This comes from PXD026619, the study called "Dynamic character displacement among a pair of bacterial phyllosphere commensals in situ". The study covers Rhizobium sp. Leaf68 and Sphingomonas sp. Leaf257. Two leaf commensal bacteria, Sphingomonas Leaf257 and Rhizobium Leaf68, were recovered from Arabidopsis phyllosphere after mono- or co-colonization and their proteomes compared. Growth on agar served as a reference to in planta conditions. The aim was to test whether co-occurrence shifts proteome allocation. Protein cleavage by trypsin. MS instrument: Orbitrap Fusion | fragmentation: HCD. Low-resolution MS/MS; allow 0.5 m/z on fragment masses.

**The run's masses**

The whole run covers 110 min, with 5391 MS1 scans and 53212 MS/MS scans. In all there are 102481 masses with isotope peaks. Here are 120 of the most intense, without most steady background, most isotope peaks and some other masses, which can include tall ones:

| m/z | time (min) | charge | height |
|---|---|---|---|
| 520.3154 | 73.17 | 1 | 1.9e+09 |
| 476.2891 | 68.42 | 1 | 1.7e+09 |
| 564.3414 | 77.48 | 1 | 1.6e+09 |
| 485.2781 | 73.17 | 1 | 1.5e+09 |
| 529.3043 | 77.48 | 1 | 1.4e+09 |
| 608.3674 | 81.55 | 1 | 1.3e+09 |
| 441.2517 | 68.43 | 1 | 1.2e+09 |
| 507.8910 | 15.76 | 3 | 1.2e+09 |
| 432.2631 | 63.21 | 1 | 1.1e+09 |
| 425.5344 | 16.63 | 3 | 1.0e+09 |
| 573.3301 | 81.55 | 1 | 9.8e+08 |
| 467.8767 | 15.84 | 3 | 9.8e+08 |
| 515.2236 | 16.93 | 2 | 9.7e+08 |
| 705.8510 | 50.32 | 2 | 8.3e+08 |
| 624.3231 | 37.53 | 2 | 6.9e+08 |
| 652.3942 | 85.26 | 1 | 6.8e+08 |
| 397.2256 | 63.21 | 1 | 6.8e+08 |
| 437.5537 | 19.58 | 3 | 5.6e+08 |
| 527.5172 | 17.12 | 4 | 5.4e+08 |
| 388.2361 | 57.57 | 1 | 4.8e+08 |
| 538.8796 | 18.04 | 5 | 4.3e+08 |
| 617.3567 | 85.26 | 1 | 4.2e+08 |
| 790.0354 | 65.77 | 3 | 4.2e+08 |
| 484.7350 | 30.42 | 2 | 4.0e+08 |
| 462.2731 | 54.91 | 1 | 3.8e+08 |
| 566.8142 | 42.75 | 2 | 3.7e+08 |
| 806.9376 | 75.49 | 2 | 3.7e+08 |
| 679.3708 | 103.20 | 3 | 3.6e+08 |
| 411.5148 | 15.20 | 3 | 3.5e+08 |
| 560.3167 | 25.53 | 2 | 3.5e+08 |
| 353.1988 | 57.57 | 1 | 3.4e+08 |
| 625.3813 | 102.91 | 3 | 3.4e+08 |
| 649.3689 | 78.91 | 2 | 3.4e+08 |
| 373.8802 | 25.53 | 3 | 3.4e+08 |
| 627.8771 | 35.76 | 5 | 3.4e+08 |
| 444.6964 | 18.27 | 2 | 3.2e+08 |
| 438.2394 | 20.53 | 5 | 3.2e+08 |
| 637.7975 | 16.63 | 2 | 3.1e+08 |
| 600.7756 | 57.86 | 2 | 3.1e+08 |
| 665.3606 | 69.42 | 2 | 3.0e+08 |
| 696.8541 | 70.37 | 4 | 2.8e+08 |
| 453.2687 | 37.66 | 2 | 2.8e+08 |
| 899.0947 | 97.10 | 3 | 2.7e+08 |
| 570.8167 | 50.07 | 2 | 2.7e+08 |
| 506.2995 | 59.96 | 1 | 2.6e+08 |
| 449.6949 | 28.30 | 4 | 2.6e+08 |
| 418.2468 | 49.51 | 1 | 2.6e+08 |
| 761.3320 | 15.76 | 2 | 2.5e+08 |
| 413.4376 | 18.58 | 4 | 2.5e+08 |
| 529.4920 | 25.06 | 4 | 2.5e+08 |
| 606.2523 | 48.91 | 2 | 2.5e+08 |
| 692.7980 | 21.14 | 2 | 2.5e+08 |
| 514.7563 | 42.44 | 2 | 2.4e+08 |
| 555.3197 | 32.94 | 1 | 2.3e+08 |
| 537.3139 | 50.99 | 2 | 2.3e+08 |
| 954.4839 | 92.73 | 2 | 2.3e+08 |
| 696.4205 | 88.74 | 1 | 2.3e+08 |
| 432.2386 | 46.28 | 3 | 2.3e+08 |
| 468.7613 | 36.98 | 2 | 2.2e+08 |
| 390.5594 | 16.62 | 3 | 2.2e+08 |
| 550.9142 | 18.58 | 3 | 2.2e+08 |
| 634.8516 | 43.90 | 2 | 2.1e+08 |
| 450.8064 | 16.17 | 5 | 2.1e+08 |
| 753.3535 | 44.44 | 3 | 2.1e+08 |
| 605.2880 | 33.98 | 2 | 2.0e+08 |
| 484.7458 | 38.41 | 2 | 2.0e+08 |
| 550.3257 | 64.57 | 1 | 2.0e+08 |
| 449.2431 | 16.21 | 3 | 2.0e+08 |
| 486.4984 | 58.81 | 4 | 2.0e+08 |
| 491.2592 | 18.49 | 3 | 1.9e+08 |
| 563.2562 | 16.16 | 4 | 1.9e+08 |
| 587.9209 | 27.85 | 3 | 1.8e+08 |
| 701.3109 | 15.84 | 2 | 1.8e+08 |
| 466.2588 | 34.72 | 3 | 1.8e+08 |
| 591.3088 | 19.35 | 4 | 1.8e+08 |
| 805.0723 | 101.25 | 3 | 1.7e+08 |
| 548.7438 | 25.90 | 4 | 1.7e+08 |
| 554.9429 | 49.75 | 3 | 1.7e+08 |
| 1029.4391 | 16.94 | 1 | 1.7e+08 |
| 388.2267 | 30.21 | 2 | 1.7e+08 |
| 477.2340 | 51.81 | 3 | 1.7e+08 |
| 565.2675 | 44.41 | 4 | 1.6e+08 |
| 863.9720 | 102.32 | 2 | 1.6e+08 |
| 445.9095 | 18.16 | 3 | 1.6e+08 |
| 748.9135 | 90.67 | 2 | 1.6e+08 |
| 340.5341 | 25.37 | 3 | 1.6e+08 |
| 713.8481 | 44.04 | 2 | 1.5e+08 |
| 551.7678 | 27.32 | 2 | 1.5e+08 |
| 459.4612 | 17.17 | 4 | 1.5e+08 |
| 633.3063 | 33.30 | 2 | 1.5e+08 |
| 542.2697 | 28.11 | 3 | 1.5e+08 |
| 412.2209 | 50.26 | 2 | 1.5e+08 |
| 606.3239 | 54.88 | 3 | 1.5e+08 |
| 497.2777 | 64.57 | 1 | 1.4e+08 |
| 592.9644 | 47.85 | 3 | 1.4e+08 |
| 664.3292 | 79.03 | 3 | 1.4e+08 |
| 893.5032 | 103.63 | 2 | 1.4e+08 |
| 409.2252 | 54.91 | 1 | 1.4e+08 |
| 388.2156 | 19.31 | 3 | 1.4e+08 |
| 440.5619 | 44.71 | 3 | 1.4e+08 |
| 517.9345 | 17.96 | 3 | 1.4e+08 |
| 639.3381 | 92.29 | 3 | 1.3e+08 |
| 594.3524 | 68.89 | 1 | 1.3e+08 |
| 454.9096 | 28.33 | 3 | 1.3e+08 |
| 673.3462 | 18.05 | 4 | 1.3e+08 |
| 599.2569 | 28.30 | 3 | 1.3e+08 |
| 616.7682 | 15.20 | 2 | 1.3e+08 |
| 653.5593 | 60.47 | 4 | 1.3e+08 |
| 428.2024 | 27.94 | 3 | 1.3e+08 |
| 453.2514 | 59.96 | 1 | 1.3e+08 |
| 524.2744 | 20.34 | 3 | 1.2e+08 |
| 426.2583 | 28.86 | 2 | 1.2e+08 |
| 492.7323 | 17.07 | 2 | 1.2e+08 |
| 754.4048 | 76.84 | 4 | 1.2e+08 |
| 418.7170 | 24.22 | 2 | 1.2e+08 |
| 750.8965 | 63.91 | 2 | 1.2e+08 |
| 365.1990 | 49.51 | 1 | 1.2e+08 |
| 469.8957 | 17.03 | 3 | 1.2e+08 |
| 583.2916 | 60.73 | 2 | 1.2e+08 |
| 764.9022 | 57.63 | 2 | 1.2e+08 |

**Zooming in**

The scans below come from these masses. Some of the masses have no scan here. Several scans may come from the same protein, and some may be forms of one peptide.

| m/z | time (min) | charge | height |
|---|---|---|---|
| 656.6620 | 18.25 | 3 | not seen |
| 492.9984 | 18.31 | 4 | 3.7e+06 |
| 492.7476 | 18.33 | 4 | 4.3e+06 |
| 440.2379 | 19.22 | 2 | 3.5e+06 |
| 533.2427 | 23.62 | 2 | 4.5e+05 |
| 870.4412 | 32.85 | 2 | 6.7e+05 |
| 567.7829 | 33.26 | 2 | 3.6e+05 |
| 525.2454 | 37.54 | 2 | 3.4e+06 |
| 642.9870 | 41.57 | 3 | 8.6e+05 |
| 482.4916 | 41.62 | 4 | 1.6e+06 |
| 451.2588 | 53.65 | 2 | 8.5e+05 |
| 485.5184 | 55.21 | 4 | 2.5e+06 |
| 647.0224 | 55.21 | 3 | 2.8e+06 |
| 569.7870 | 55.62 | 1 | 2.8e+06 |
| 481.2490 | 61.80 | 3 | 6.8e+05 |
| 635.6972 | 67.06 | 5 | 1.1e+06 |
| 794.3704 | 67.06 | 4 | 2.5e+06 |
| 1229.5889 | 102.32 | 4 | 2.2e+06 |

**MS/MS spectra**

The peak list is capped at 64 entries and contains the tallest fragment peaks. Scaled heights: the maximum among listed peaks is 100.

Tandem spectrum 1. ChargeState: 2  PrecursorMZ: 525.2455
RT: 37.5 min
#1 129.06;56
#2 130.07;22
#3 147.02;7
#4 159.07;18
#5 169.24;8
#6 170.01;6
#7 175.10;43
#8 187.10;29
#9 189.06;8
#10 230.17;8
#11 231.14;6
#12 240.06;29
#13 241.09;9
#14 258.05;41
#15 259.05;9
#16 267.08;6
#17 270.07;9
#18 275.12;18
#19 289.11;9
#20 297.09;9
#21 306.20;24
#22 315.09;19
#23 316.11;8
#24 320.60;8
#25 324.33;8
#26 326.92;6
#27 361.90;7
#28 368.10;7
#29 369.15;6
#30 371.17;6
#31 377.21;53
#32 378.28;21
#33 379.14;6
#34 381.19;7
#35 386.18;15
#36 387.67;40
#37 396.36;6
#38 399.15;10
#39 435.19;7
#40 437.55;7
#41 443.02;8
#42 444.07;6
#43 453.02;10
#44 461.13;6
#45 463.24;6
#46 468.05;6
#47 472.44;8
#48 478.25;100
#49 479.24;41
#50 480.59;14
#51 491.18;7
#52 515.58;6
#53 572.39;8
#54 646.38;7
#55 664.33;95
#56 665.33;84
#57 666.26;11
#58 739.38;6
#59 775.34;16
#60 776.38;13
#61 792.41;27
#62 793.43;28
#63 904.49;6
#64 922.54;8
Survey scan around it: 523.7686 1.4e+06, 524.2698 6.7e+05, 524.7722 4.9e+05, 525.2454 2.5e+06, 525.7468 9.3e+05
Peak annotations: 129.06 = b2 | 159.07 = imm W | 175.10 = y1 | 230.17 = a3 | 240.06 = b3-H2O | 258.05 = b3 | 289.11 = y2-NH3 | 306.20 = y2 | 368.10 = b4-H2O | 377.21 = y3 | 386.18 = b4 | 478.25 = y4 | 479.24 = y4 M+1 | 572.39 = b5 | 646.38 = y5-H2O | 664.33 = y5 | 775.34 = y6-NH3 | 792.41 = y6 | 904.49 = y7-NH3
Interpretation: AGEQWTAMR (prob. 0.99)
From: Transcriptional repressor (N4G62_09290, A0ABU5LR83, Sphingomonas sanguinis)

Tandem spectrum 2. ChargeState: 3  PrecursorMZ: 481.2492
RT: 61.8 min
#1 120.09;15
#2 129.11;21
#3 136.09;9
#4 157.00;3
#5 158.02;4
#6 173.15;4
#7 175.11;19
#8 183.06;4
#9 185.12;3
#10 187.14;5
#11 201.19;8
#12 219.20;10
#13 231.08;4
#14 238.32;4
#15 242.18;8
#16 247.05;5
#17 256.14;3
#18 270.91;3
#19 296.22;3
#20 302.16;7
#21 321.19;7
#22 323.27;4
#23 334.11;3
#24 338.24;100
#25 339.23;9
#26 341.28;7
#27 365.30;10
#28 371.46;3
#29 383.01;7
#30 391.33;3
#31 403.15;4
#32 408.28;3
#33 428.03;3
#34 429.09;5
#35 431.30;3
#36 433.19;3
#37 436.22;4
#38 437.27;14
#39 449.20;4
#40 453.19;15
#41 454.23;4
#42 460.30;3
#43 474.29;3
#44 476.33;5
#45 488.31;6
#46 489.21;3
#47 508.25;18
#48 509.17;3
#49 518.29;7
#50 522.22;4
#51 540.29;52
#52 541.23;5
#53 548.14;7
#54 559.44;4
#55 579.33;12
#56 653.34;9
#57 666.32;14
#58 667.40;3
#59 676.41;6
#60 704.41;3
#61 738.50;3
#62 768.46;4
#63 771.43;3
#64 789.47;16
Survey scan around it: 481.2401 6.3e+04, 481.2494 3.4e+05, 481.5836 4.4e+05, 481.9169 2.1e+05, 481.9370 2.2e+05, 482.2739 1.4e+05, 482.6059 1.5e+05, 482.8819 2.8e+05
Peak annotations: 120.09 = imm F | 136.09 = imm Y | 175.11 = y1 | 242.18 = b2 | 321.19 = y2-NH3 | 323.27 = b3-H2O | 338.24 = y2 | 341.28 = b3 | 436.22 = y3-NH3 | 453.19 = y3 | 454.23 = y3 M+1 | 488.31 = b4 | 522.22 = y4-H2O | 540.29 = y4 | 541.23 = y4 M+1 | 559.44 = b5 | 653.34 = y5 | 768.46 = y6 | 771.43 = b7-H2O | 789.47 = b7
Interpretation: LKVFADDLSDYR (prob. 0.99)
From: Ribosome maturation factor RimM (rimM, A0ABU5LND7, Sphingomonas sanguinis)

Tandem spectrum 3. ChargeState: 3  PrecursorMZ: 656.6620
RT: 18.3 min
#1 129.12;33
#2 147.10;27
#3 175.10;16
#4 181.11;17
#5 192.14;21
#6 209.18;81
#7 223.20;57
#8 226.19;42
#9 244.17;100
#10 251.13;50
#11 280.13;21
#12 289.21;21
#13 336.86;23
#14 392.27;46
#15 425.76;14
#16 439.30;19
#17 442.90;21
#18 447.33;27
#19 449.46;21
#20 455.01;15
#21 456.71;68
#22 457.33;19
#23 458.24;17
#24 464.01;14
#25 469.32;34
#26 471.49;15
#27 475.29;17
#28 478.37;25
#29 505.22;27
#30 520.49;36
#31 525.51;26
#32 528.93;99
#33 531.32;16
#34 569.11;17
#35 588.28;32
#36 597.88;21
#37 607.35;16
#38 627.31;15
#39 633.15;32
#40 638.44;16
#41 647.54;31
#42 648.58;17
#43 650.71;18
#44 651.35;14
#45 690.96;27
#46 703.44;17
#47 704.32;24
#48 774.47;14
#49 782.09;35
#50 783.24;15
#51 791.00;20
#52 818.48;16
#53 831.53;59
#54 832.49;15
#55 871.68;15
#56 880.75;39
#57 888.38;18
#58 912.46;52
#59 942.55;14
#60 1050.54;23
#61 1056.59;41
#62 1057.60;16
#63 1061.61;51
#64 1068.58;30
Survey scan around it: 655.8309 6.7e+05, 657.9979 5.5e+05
Peak annotations: 129.12 = y1-H2O | 147.10 = y1 | 181.11 = a2 | 209.18 = b2 | 280.13 = b3 | 289.21 = y3 | 392.27 = b7(2+) | 456.71 = b8(2+) | 475.29 = y5 | 505.22 = b9(2+) | 528.93 = y11(2+) | 588.28 = y6 | 597.88 = b11(2+) | 627.31 = a6 or y18-H2O(3+) | 633.15 = y18(3+) or b12(2+) | 650.71 = precursor-H2O(3+) | 690.96 = b13(2+) | 703.44 = y7 | 774.47 = y8 | 782.09 = b15-H2O(2+) | 791.00 = b15(2+) | 831.53 = y9 | 832.49 = y9 M+1 | 880.75 = y17(2+) | 912.46 = b8 | 942.55 = y10-NH3 | 1056.59 = y11 | 1057.60 = y11 M+1
Interpretation: AHAHTHQEPQGADLSVAAK (prob. 0.99)
From: Transcriptional repressor (N4G62_09290, A0ABU5LR83, Sphingomonas sanguinis)

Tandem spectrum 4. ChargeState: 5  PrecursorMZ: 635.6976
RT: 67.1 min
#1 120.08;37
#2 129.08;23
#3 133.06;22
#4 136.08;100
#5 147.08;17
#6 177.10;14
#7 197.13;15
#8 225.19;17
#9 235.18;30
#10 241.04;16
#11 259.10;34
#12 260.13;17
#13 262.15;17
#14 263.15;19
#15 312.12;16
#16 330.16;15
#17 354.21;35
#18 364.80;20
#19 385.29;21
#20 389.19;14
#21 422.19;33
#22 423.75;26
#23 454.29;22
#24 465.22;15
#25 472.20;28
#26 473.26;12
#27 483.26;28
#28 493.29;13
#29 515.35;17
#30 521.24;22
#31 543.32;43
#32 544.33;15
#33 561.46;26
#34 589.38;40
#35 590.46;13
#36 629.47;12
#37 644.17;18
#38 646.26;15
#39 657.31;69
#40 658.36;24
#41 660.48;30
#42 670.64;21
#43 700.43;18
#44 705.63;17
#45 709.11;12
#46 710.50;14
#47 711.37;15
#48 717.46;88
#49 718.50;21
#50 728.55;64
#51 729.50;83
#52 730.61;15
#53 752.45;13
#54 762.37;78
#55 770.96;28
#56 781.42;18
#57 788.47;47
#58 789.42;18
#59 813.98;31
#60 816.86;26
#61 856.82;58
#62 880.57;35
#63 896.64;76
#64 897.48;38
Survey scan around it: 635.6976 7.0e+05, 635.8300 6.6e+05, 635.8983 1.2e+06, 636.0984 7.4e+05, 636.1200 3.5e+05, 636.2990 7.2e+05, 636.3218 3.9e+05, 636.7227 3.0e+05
Peak annotations: 120.08 = imm F | 129.08 = a1 or y1-H2O | 136.08 = imm Y | 147.08 = y1 | 262.15 = y2 | 364.80 = b7(2+) | 385.29 = b3 | 422.19 = y3 | 454.29 = b4-H2O | 472.20 = b4 | 515.35 = a5 | 521.24 = y4 | 543.32 = b5 | 544.33 = b5 M+1 | 657.31 = b6 | 658.36 = b6 M+1 | 700.43 = a7 | 705.63 = y17(3+) | 711.37 = b7-NH3 | 762.37 = y19(3+) | 781.42 = y6 | 896.64 = y14(2+)
Interpretation: RVESANAYVANAHPDC[Carbamidomethyl]LHDC[Carbamidomethyl]IFLVC[Carbamidomethyl]DK (prob. 0.99)
From: Transcriptional repressor (N4G62_09290, A0ABU5LR83, Sphingomonas sanguinis)

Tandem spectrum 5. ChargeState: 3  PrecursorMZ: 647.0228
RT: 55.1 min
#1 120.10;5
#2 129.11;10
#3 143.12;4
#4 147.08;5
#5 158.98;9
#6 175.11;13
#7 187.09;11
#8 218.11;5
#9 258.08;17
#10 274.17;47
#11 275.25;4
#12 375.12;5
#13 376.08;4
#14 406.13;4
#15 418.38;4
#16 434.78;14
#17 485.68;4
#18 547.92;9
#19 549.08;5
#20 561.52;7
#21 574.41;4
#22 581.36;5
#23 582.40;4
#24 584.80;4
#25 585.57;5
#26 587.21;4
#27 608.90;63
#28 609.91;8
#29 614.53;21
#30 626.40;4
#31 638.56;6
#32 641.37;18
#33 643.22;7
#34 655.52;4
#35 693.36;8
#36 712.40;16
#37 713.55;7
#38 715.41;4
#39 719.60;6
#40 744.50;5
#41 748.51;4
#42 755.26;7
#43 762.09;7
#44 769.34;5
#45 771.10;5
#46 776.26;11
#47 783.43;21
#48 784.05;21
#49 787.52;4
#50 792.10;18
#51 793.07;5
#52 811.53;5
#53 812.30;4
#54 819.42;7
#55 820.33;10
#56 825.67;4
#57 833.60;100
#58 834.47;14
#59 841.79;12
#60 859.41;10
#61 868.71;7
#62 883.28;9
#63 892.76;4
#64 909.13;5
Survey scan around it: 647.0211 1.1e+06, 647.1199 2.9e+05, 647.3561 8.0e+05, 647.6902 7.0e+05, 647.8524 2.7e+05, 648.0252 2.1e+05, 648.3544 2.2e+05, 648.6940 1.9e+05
Peak annotations: 120.10 = imm F | 158.98 = a2 | 175.11 = y1 | 187.09 = b2 | 258.08 = b3 | 274.17 = y2 | 434.78 = y7(2+) | 547.92 = y9(2+) | 608.90 = y17(3+) | 614.53 = b12(2+) | 641.37 = precursor-H2O(3+) | 712.40 = y6 | 713.55 = y6 M+1 | 783.43 = y14-NH3(2+) or y14-H2O(2+) | 792.10 = y14(2+) | 833.60 = b16(2+) | 841.79 = y15(2+) | 883.28 = b17(2+)
Interpretation: DAAVGAGFRPERPVIEVR (prob. 0.99)
From: Transcriptional repressor (N4G62_09290, A0ABU5LR83, Sphingomonas sanguinis)

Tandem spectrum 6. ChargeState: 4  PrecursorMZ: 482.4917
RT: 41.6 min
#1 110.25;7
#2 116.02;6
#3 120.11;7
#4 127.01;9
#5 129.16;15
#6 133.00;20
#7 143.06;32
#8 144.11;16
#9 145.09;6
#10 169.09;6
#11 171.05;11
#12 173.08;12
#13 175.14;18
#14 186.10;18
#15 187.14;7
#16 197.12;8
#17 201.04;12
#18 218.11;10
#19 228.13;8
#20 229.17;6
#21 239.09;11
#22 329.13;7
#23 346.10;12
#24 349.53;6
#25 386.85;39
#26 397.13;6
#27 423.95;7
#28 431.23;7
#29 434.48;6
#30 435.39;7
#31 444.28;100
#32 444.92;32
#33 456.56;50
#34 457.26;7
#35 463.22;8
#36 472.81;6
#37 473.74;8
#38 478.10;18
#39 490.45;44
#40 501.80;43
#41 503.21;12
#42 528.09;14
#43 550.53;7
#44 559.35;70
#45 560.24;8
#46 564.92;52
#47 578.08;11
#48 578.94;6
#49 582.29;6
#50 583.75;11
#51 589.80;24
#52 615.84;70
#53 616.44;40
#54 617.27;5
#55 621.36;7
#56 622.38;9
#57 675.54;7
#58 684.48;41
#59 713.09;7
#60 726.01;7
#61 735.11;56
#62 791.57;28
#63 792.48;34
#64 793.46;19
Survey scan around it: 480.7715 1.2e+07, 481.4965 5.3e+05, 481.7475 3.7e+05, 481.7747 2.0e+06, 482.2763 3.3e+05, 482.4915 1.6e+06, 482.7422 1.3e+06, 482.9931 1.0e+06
Peak annotations: 133.00 = a1 | 173.08 = y3(2+) | 175.14 = y1 | 218.11 = b2 | 346.10 = b3 | 386.85 = y7(2+) | 444.28 = y8(2+) | 456.56 = y12(3+) | 463.22 = b8(2+) | 478.10 = precursor-H2O(4+) | 490.45 = y13(3+) | 501.80 = y9(2+) | 503.21 = y5 | 528.09 = y14(3+) | 559.35 = y10(2+) | 578.08 = b10(2+) | 589.80 = y16(3+) | 615.84 = y11(2+) | 616.44 = y6 | 617.27 = y6 M+1 | 684.48 = y12(2+) | 713.09 = b12(2+) | 735.11 = y13(2+) | 791.57 = y14(2+)
Interpretation: C[Carbamidomethyl]GQITHIDDDRLTGAVR (prob. 0.99)
From: Transcriptional repressor (N4G62_09290, A0ABU5LR83, Sphingomonas sanguinis)

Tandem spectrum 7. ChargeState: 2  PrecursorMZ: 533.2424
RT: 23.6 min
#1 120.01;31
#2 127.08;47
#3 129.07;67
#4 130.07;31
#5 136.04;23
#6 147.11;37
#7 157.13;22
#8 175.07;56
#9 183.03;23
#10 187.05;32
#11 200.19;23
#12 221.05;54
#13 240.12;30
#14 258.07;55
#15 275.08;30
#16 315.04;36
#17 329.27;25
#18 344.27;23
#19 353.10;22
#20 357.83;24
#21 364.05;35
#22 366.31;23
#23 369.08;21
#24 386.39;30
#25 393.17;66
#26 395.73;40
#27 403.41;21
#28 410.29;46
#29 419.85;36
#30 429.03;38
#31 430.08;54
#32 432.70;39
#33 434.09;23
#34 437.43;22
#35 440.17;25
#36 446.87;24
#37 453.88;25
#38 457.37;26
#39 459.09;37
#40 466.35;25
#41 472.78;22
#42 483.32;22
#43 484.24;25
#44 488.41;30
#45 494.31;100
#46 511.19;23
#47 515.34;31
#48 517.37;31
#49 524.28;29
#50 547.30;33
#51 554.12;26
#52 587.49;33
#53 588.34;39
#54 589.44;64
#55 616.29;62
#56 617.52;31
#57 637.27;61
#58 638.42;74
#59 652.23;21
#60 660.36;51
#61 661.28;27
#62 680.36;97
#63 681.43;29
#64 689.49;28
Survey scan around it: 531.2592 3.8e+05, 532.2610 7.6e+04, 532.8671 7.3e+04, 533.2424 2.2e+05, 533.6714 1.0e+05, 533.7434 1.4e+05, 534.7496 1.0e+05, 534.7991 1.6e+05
Compared with scan 1, the neutral mass is about 15.99 Da heavier. Shared peaks include scan 1's b2, b3 and y1. Shifted by that mass: that scan's y3 to 393.17, y4 to 494.31, y5 to 680.36.
Peak annotations: 129.07 = b2 | 157.13 = y1-H2O | 175.07 = y1 | 240.12 = b3-H2O | 258.07 = b3 | 369.08 = b4-NH3 | 393.17 = y3 | 494.31 = y4 | 524.28 = precursor-H2O(2+) | 680.36 = y5 | 681.43 = y5 M+1
Interpretation: AGEQWTAM[Oxidation]R (prob. 0.99)
From: Transcriptional repressor (N4G62_09290, A0ABU5LR83, Sphingomonas sanguinis)

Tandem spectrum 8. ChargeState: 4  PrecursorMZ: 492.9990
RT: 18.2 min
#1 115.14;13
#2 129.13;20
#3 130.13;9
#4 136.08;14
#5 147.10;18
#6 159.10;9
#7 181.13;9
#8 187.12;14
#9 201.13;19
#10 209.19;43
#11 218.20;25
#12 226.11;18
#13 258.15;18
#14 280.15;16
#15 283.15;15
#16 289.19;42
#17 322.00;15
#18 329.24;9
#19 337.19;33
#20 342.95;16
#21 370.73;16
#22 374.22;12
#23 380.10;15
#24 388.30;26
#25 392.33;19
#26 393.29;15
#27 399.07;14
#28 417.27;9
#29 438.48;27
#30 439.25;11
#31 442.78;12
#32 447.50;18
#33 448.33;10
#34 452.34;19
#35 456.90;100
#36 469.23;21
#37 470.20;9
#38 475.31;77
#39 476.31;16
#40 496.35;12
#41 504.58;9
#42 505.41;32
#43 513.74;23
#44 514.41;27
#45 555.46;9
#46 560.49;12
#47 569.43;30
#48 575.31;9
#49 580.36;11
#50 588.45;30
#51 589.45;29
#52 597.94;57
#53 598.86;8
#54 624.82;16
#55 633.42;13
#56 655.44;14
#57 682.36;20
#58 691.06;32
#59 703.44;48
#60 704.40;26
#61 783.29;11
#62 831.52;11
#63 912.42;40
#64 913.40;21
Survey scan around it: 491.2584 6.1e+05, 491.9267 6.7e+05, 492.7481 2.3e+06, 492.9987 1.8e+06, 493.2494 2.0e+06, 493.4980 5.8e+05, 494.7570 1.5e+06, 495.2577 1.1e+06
Peak annotations: 129.13 = y1-H2O | 147.10 = y1 | 181.13 = a2 | 201.13 = y2-NH3 | 209.19 = b2 | 218.20 = y2 | 280.15 = b3 | 289.19 = y3 | 337.19 = b9(3+) | 388.30 = y4 | 392.33 = b7(2+) | 417.27 = b4 | 456.90 = b8(2+) | 475.31 = y5 | 476.31 = y5 M+1 | 505.41 = b9(2+) | 569.43 = b10(2+) | 588.45 = y6 | 597.94 = b11(2+) | 633.42 = b12(2+) or y18(3+) | 655.44 = b6 | 691.06 = b13(2+) | 703.44 = y7 | 704.40 = y7 M+1 | 831.52 = y9 | 912.42 = b8 | 913.40 = b8 M+1
Interpretation: AHAHTHQEPQGADLSVAAK with an M+1 precursor (prob. 0.99)
From: Transcriptional repressor (N4G62_09290, A0ABU5LR83, Sphingomonas sanguinis)

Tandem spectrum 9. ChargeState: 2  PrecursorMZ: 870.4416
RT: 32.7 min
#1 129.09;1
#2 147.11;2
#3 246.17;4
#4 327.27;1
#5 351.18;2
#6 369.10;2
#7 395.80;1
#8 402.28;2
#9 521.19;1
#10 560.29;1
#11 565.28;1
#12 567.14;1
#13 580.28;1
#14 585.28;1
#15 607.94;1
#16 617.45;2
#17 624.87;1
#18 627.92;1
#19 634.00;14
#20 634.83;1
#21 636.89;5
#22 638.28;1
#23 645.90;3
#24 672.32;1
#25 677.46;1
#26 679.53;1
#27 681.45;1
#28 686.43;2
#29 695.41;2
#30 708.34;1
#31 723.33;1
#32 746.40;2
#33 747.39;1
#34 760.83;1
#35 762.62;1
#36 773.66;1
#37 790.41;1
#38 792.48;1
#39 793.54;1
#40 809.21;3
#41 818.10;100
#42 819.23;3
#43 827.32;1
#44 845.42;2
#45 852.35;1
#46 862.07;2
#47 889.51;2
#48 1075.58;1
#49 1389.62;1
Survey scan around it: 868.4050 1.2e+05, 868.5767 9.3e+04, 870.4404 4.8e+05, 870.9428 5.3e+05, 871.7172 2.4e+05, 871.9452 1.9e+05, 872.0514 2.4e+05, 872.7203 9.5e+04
Peak annotations: -
Interpretation: unidentified

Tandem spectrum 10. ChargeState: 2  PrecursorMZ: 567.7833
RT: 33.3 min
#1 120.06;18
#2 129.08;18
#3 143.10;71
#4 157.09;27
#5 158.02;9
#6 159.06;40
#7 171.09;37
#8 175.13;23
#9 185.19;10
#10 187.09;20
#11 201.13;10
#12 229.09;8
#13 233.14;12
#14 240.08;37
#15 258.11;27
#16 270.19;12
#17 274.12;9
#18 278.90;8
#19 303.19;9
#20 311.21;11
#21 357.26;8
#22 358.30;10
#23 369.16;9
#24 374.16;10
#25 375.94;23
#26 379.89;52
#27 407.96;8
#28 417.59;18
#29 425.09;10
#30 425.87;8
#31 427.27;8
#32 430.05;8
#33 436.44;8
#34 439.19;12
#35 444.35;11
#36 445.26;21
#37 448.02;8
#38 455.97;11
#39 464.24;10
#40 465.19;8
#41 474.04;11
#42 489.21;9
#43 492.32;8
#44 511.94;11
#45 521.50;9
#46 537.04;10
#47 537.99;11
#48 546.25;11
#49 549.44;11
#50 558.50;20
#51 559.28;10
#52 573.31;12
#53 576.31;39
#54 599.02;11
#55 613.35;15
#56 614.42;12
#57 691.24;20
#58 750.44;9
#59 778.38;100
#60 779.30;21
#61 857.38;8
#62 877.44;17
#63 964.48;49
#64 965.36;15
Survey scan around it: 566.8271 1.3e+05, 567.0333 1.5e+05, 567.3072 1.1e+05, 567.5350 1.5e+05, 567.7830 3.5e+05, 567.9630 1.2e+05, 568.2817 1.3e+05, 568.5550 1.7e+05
Peak annotations: 143.10 = a2 | 157.09 = y1-H2O | 171.09 = b2 | 175.13 = y1 | 240.08 = b3-H2O | 258.11 = b3 | 303.19 = y2 | 357.26 = b4 | 374.16 = y3 | 427.27 = y4-H2O | 439.19 = y8(2+) | 444.35 = b5 | 445.26 = y4 | 576.31 = y5 | 691.24 = y6 | 778.38 = y7 | 779.30 = y7 M+1 | 877.44 = y8 | 964.48 = y9 | 965.36 = y9 M+1
Interpretation: AVSVSDMAAQR (prob. 0.99)
From: ChbG/HpnK family deacetylase (N4G62_05560, A0ABU5LNI6, Sphingomonas sanguinis)

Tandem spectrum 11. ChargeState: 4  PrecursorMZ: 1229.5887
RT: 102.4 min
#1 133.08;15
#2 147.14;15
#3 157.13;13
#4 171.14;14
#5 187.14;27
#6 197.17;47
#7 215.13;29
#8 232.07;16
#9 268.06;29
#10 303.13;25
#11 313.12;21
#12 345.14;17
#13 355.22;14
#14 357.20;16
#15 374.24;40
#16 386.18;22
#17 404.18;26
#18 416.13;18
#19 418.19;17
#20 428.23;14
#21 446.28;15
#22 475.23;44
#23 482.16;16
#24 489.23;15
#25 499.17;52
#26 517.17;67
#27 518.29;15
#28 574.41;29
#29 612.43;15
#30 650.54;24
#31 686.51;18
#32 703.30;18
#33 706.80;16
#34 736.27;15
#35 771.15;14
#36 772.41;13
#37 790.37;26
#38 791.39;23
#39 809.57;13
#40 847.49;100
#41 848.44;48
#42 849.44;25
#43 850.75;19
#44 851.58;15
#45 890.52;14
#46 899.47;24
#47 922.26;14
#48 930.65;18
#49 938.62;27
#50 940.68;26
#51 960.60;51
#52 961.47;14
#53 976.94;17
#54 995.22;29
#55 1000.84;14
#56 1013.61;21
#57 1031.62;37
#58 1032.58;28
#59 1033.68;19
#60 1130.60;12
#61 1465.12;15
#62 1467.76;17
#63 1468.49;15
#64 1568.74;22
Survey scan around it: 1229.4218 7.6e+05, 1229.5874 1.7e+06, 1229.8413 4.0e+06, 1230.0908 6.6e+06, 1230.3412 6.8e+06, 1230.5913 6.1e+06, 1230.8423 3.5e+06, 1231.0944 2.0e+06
Peak annotations: -
Interpretation: unknown

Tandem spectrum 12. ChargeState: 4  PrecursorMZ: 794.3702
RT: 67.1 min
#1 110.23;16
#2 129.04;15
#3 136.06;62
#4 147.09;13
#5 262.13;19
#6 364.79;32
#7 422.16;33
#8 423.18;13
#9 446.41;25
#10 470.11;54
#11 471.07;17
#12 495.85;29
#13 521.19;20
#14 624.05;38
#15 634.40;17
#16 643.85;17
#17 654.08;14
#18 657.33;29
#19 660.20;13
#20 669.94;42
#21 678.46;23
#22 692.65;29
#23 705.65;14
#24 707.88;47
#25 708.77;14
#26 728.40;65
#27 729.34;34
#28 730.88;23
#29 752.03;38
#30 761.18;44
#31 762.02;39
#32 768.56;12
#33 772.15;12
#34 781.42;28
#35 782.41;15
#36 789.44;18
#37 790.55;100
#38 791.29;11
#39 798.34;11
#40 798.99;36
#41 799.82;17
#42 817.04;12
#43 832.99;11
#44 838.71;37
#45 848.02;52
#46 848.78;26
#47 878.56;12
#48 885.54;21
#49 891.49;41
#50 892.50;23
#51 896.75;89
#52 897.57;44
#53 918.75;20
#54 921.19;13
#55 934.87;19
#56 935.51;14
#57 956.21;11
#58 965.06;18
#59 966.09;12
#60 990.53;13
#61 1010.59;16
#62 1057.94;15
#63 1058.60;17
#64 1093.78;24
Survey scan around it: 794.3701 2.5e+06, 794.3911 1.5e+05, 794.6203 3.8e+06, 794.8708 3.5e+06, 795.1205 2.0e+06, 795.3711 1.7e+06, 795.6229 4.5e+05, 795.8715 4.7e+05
Same neutral mass as scan 4, at another charge and at about the same time. The peaks in common include scan 4's b7(2+), y1, y2, y3, y4, y6, y14(2+) and y17(3+).
Peak annotations: 110.23 = imm H | 136.06 = imm Y | 147.09 = y1 | 262.13 = y2 | 364.79 = b7(2+) | 422.16 = y3 | 446.41 = b8(2+) | 495.85 = b9(2+) | 521.19 = y4 | 624.05 = b12(2+) or b17(3+) | 634.40 = y5 | 643.85 = y15(3+) | 657.33 = b6 | 692.65 = b13(2+) | 705.65 = y17(3+) | 707.88 = b19(3+) | 728.40 = b7 | 729.34 = b7 M+1 | 761.18 = b20(3+) | 781.42 = y6 | 782.41 = y6 M+1 | 789.44 = b15-H2O(2+) | 798.34 = b15(2+) | 848.02 = y13(2+) | 878.56 = b16(2+) | 891.49 = b8 | 892.50 = b8 M+1 | 896.75 = y14(2+) | 918.75 = b24(3+) | 934.87 = b17(2+) | 965.06 = y15(2+) | 990.53 = b9 | 1057.94 = y17(2+)
Interpretation: RVESANAYVANAHPDC[Carbamidomethyl]LHDC[Carbamidomethyl]IFLVC[Carbamidomethyl]DK (prob. 0.99)
From: Transcriptional repressor (N4G62_09290, A0ABU5LR83, Sphingomonas sanguinis)

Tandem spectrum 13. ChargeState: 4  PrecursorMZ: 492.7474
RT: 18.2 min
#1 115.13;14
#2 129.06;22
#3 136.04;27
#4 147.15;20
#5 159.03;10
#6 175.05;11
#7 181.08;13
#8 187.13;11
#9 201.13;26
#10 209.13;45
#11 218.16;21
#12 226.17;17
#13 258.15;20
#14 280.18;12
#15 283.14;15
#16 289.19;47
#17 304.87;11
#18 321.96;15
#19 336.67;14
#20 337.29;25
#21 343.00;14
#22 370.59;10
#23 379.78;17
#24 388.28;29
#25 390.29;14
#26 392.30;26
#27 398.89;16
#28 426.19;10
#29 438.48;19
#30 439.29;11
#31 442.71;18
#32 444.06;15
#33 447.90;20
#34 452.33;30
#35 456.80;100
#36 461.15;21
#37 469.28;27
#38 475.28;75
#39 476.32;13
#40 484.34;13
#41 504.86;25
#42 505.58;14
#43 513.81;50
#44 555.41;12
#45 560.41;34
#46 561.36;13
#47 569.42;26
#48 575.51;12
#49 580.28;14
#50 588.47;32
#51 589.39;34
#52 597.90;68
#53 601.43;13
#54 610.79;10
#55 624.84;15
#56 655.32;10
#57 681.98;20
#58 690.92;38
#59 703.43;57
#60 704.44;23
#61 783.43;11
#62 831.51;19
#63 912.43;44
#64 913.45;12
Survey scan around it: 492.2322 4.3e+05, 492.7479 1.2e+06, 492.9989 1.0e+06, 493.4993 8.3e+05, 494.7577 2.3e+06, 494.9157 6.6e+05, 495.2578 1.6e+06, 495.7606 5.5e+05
The same neutral mass as scan 3, in a different charge state and at about the same time. Shared peaks include that scan's b11(2+), b13(2+), y1, y3, y5, y6, y7 and y9.
Peak annotations: 147.15 = y1 | 181.08 = a2 | 201.13 = y2-NH3 | 209.13 = b2 | 218.16 = y2 | 280.18 = b3 | 289.19 = y3 | 388.28 = y4 | 392.30 = b7(2+) | 456.80 = b8(2+) | 475.28 = y5 | 476.32 = y5 M+1 | 505.58 = b9(2+) | 560.41 = b10-H2O(2+) | 569.42 = b10(2+) | 588.47 = y6 | 597.90 = b11(2+) | 655.32 = b6 | 681.98 = b13-H2O(2+) | 690.92 = b13(2+) | 703.43 = y7 | 704.44 = y7 M+1 | 783.43 = b7 | 831.51 = y9 | 912.43 = b8 | 913.45 = b8 M+1
Interpretation: AHAHTHQEPQGADLSVAAK (prob. 0.99)
From: Transcriptional repressor (N4G62_09290, A0ABU5LR83, Sphingomonas sanguinis)

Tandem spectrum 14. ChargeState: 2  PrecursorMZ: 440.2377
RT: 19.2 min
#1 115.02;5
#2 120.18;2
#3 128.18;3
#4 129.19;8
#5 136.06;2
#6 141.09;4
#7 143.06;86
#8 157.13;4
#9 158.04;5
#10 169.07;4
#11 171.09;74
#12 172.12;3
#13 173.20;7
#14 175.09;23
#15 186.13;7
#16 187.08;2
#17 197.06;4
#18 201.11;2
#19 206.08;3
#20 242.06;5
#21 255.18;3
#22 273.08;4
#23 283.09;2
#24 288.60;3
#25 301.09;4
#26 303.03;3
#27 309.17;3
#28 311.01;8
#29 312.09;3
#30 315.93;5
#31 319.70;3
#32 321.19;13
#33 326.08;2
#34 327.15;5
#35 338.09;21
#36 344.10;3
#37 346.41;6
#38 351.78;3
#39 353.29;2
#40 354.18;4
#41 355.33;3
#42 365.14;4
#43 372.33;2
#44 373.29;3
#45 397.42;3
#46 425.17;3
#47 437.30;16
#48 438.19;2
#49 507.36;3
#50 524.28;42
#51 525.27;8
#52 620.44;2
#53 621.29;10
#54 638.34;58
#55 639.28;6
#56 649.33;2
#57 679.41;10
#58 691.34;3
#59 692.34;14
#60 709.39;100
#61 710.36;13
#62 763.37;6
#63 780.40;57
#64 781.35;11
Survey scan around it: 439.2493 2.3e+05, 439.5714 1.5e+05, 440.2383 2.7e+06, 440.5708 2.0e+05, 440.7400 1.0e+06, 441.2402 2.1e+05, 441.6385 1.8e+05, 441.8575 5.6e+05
Peak annotations: 136.06 = imm Y | 143.06 = a2 | 157.13 = y1-H2O | 171.09 = b2 | 175.09 = y1 | 242.06 = b3 | 321.19 = y2-NH3 | 338.09 = y2 | 425.17 = b5-H2O | 437.30 = y3 | 438.19 = y3 M+1 | 524.28 = y4 | 621.29 = y5-NH3 | 638.34 = y5 | 639.28 = y5 M+1 | 691.34 = y6-H2O | 692.34 = y6-NH3 | 709.39 = y6 | 710.36 = y6 M+1 | 763.37 = y7-NH3 | 780.40 = y7 | 781.35 = y7 M+1
Interpretation: VAANSVYR (prob. 0.99)
From: Transcriptional repressor (N4G62_09290, A0ABU5LR83, Sphingomonas sanguinis)

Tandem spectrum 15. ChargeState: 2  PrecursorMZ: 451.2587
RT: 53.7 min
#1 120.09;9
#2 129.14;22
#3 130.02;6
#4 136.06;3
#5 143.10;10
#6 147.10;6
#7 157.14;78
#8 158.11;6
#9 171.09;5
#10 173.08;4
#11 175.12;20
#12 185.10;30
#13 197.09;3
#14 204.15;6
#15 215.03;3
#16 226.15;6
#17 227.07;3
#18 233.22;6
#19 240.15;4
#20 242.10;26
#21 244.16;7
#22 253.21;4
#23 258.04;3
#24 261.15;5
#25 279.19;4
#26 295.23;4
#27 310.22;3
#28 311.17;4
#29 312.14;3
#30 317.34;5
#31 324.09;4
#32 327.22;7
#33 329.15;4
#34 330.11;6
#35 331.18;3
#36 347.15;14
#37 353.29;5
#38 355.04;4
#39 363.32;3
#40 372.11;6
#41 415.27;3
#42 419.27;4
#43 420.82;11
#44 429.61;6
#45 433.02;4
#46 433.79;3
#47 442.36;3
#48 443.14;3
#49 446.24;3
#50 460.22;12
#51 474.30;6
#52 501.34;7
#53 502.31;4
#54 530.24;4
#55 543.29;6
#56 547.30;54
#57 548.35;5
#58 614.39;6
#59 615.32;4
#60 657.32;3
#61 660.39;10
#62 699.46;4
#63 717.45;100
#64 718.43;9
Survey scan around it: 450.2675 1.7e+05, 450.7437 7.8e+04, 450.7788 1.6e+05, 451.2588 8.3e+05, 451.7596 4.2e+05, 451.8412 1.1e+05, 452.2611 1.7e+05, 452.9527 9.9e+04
Peak annotations: 157.14 = a2 | 175.12 = y1 | 185.10 = b2 | 242.10 = b3 | 329.15 = y3-H2O | 330.11 = y3-NH3 | 347.15 = y3 | 460.22 = y4 | 530.24 = y5-NH3 | 547.30 = y5 | 548.35 = y5 M+1 | 660.39 = y6 | 717.45 = y7 | 718.43 = y7 M+1
Interpretation: ALGLSLGDR (prob. 0.99)
From: Type II toxin-antitoxin system VapC family toxin (HKX05_20090, A0A7Y7QZR6, Sphingomonas sanguinis)

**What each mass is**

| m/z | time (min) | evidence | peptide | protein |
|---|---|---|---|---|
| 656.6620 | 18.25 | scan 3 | AHAHTHQEPQGADLSVAAK | Transcriptional repressor (A0ABU5LR83) |
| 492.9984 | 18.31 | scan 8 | AHAHTHQEPQGADLSVAAK with an M+1 precursor | Transcriptional repressor (A0ABU5LR83) |
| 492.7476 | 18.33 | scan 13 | AHAHTHQEPQGADLSVAAK | Transcriptional repressor (A0ABU5LR83) |
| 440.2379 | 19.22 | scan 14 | VAANSVYR | Transcriptional repressor (A0ABU5LR83) |
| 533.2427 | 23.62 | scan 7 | AGEQWTAM[Oxidation]R | Transcriptional repressor (A0ABU5LR83) |
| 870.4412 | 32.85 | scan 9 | not assigned | - |
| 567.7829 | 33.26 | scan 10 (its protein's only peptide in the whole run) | AVSVSDMAAQR | ChbG/HpnK family deacetylase (A0ABU5LNI6) (rests on one peptide) |
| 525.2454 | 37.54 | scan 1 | AGEQWTAMR | Transcriptional repressor (A0ABU5LR83) |
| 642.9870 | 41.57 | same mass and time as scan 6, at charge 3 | C[Carbamidomethyl]GQITHIDDDRLTGAVR | Transcriptional repressor (A0ABU5LR83) |
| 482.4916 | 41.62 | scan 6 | C[Carbamidomethyl]GQITHIDDDRLTGAVR | Transcriptional repressor (A0ABU5LR83) |
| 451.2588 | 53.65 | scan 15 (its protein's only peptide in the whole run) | ALGLSLGDR | Type II toxin-antitoxin system VapC family toxin (A0A7Y7QZR6) (rests on one peptide) |
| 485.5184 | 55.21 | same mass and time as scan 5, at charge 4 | DAAVGAGFRPERPVIEVR | Transcriptional repressor (A0ABU5LR83) |
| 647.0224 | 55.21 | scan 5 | DAAVGAGFRPERPVIEVR | Transcriptional repressor (A0ABU5LR83) |
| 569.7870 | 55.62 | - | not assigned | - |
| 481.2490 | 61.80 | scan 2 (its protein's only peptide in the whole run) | LKVFADDLSDYR | rimM (rests on one peptide) |
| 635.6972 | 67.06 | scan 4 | RVESANAYVANAHPDC[Carbamidomethyl]LHDC[Carbamidomethyl]IFLVC[Carbamidomethyl]DK | Transcriptional repressor (A0ABU5LR83) |
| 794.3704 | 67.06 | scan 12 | RVESANAYVANAHPDC[Carbamidomethyl]LHDC[Carbamidomethyl]IFLVC[Carbamidomethyl]DK | Transcriptional repressor (A0ABU5LR83) |
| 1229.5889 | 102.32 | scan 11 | not assigned | - |

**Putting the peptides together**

- Scans 1, 3, 4, 5, 6, 7, 8, 12, 13 and 14: 6 peptides of Transcriptional repressor (N4G62_09290, A0ABU5LR83, Sphingomonas sanguinis). These scans cover residues 2-20, 26-34, 65-72 and 85-146 of its 155 residues.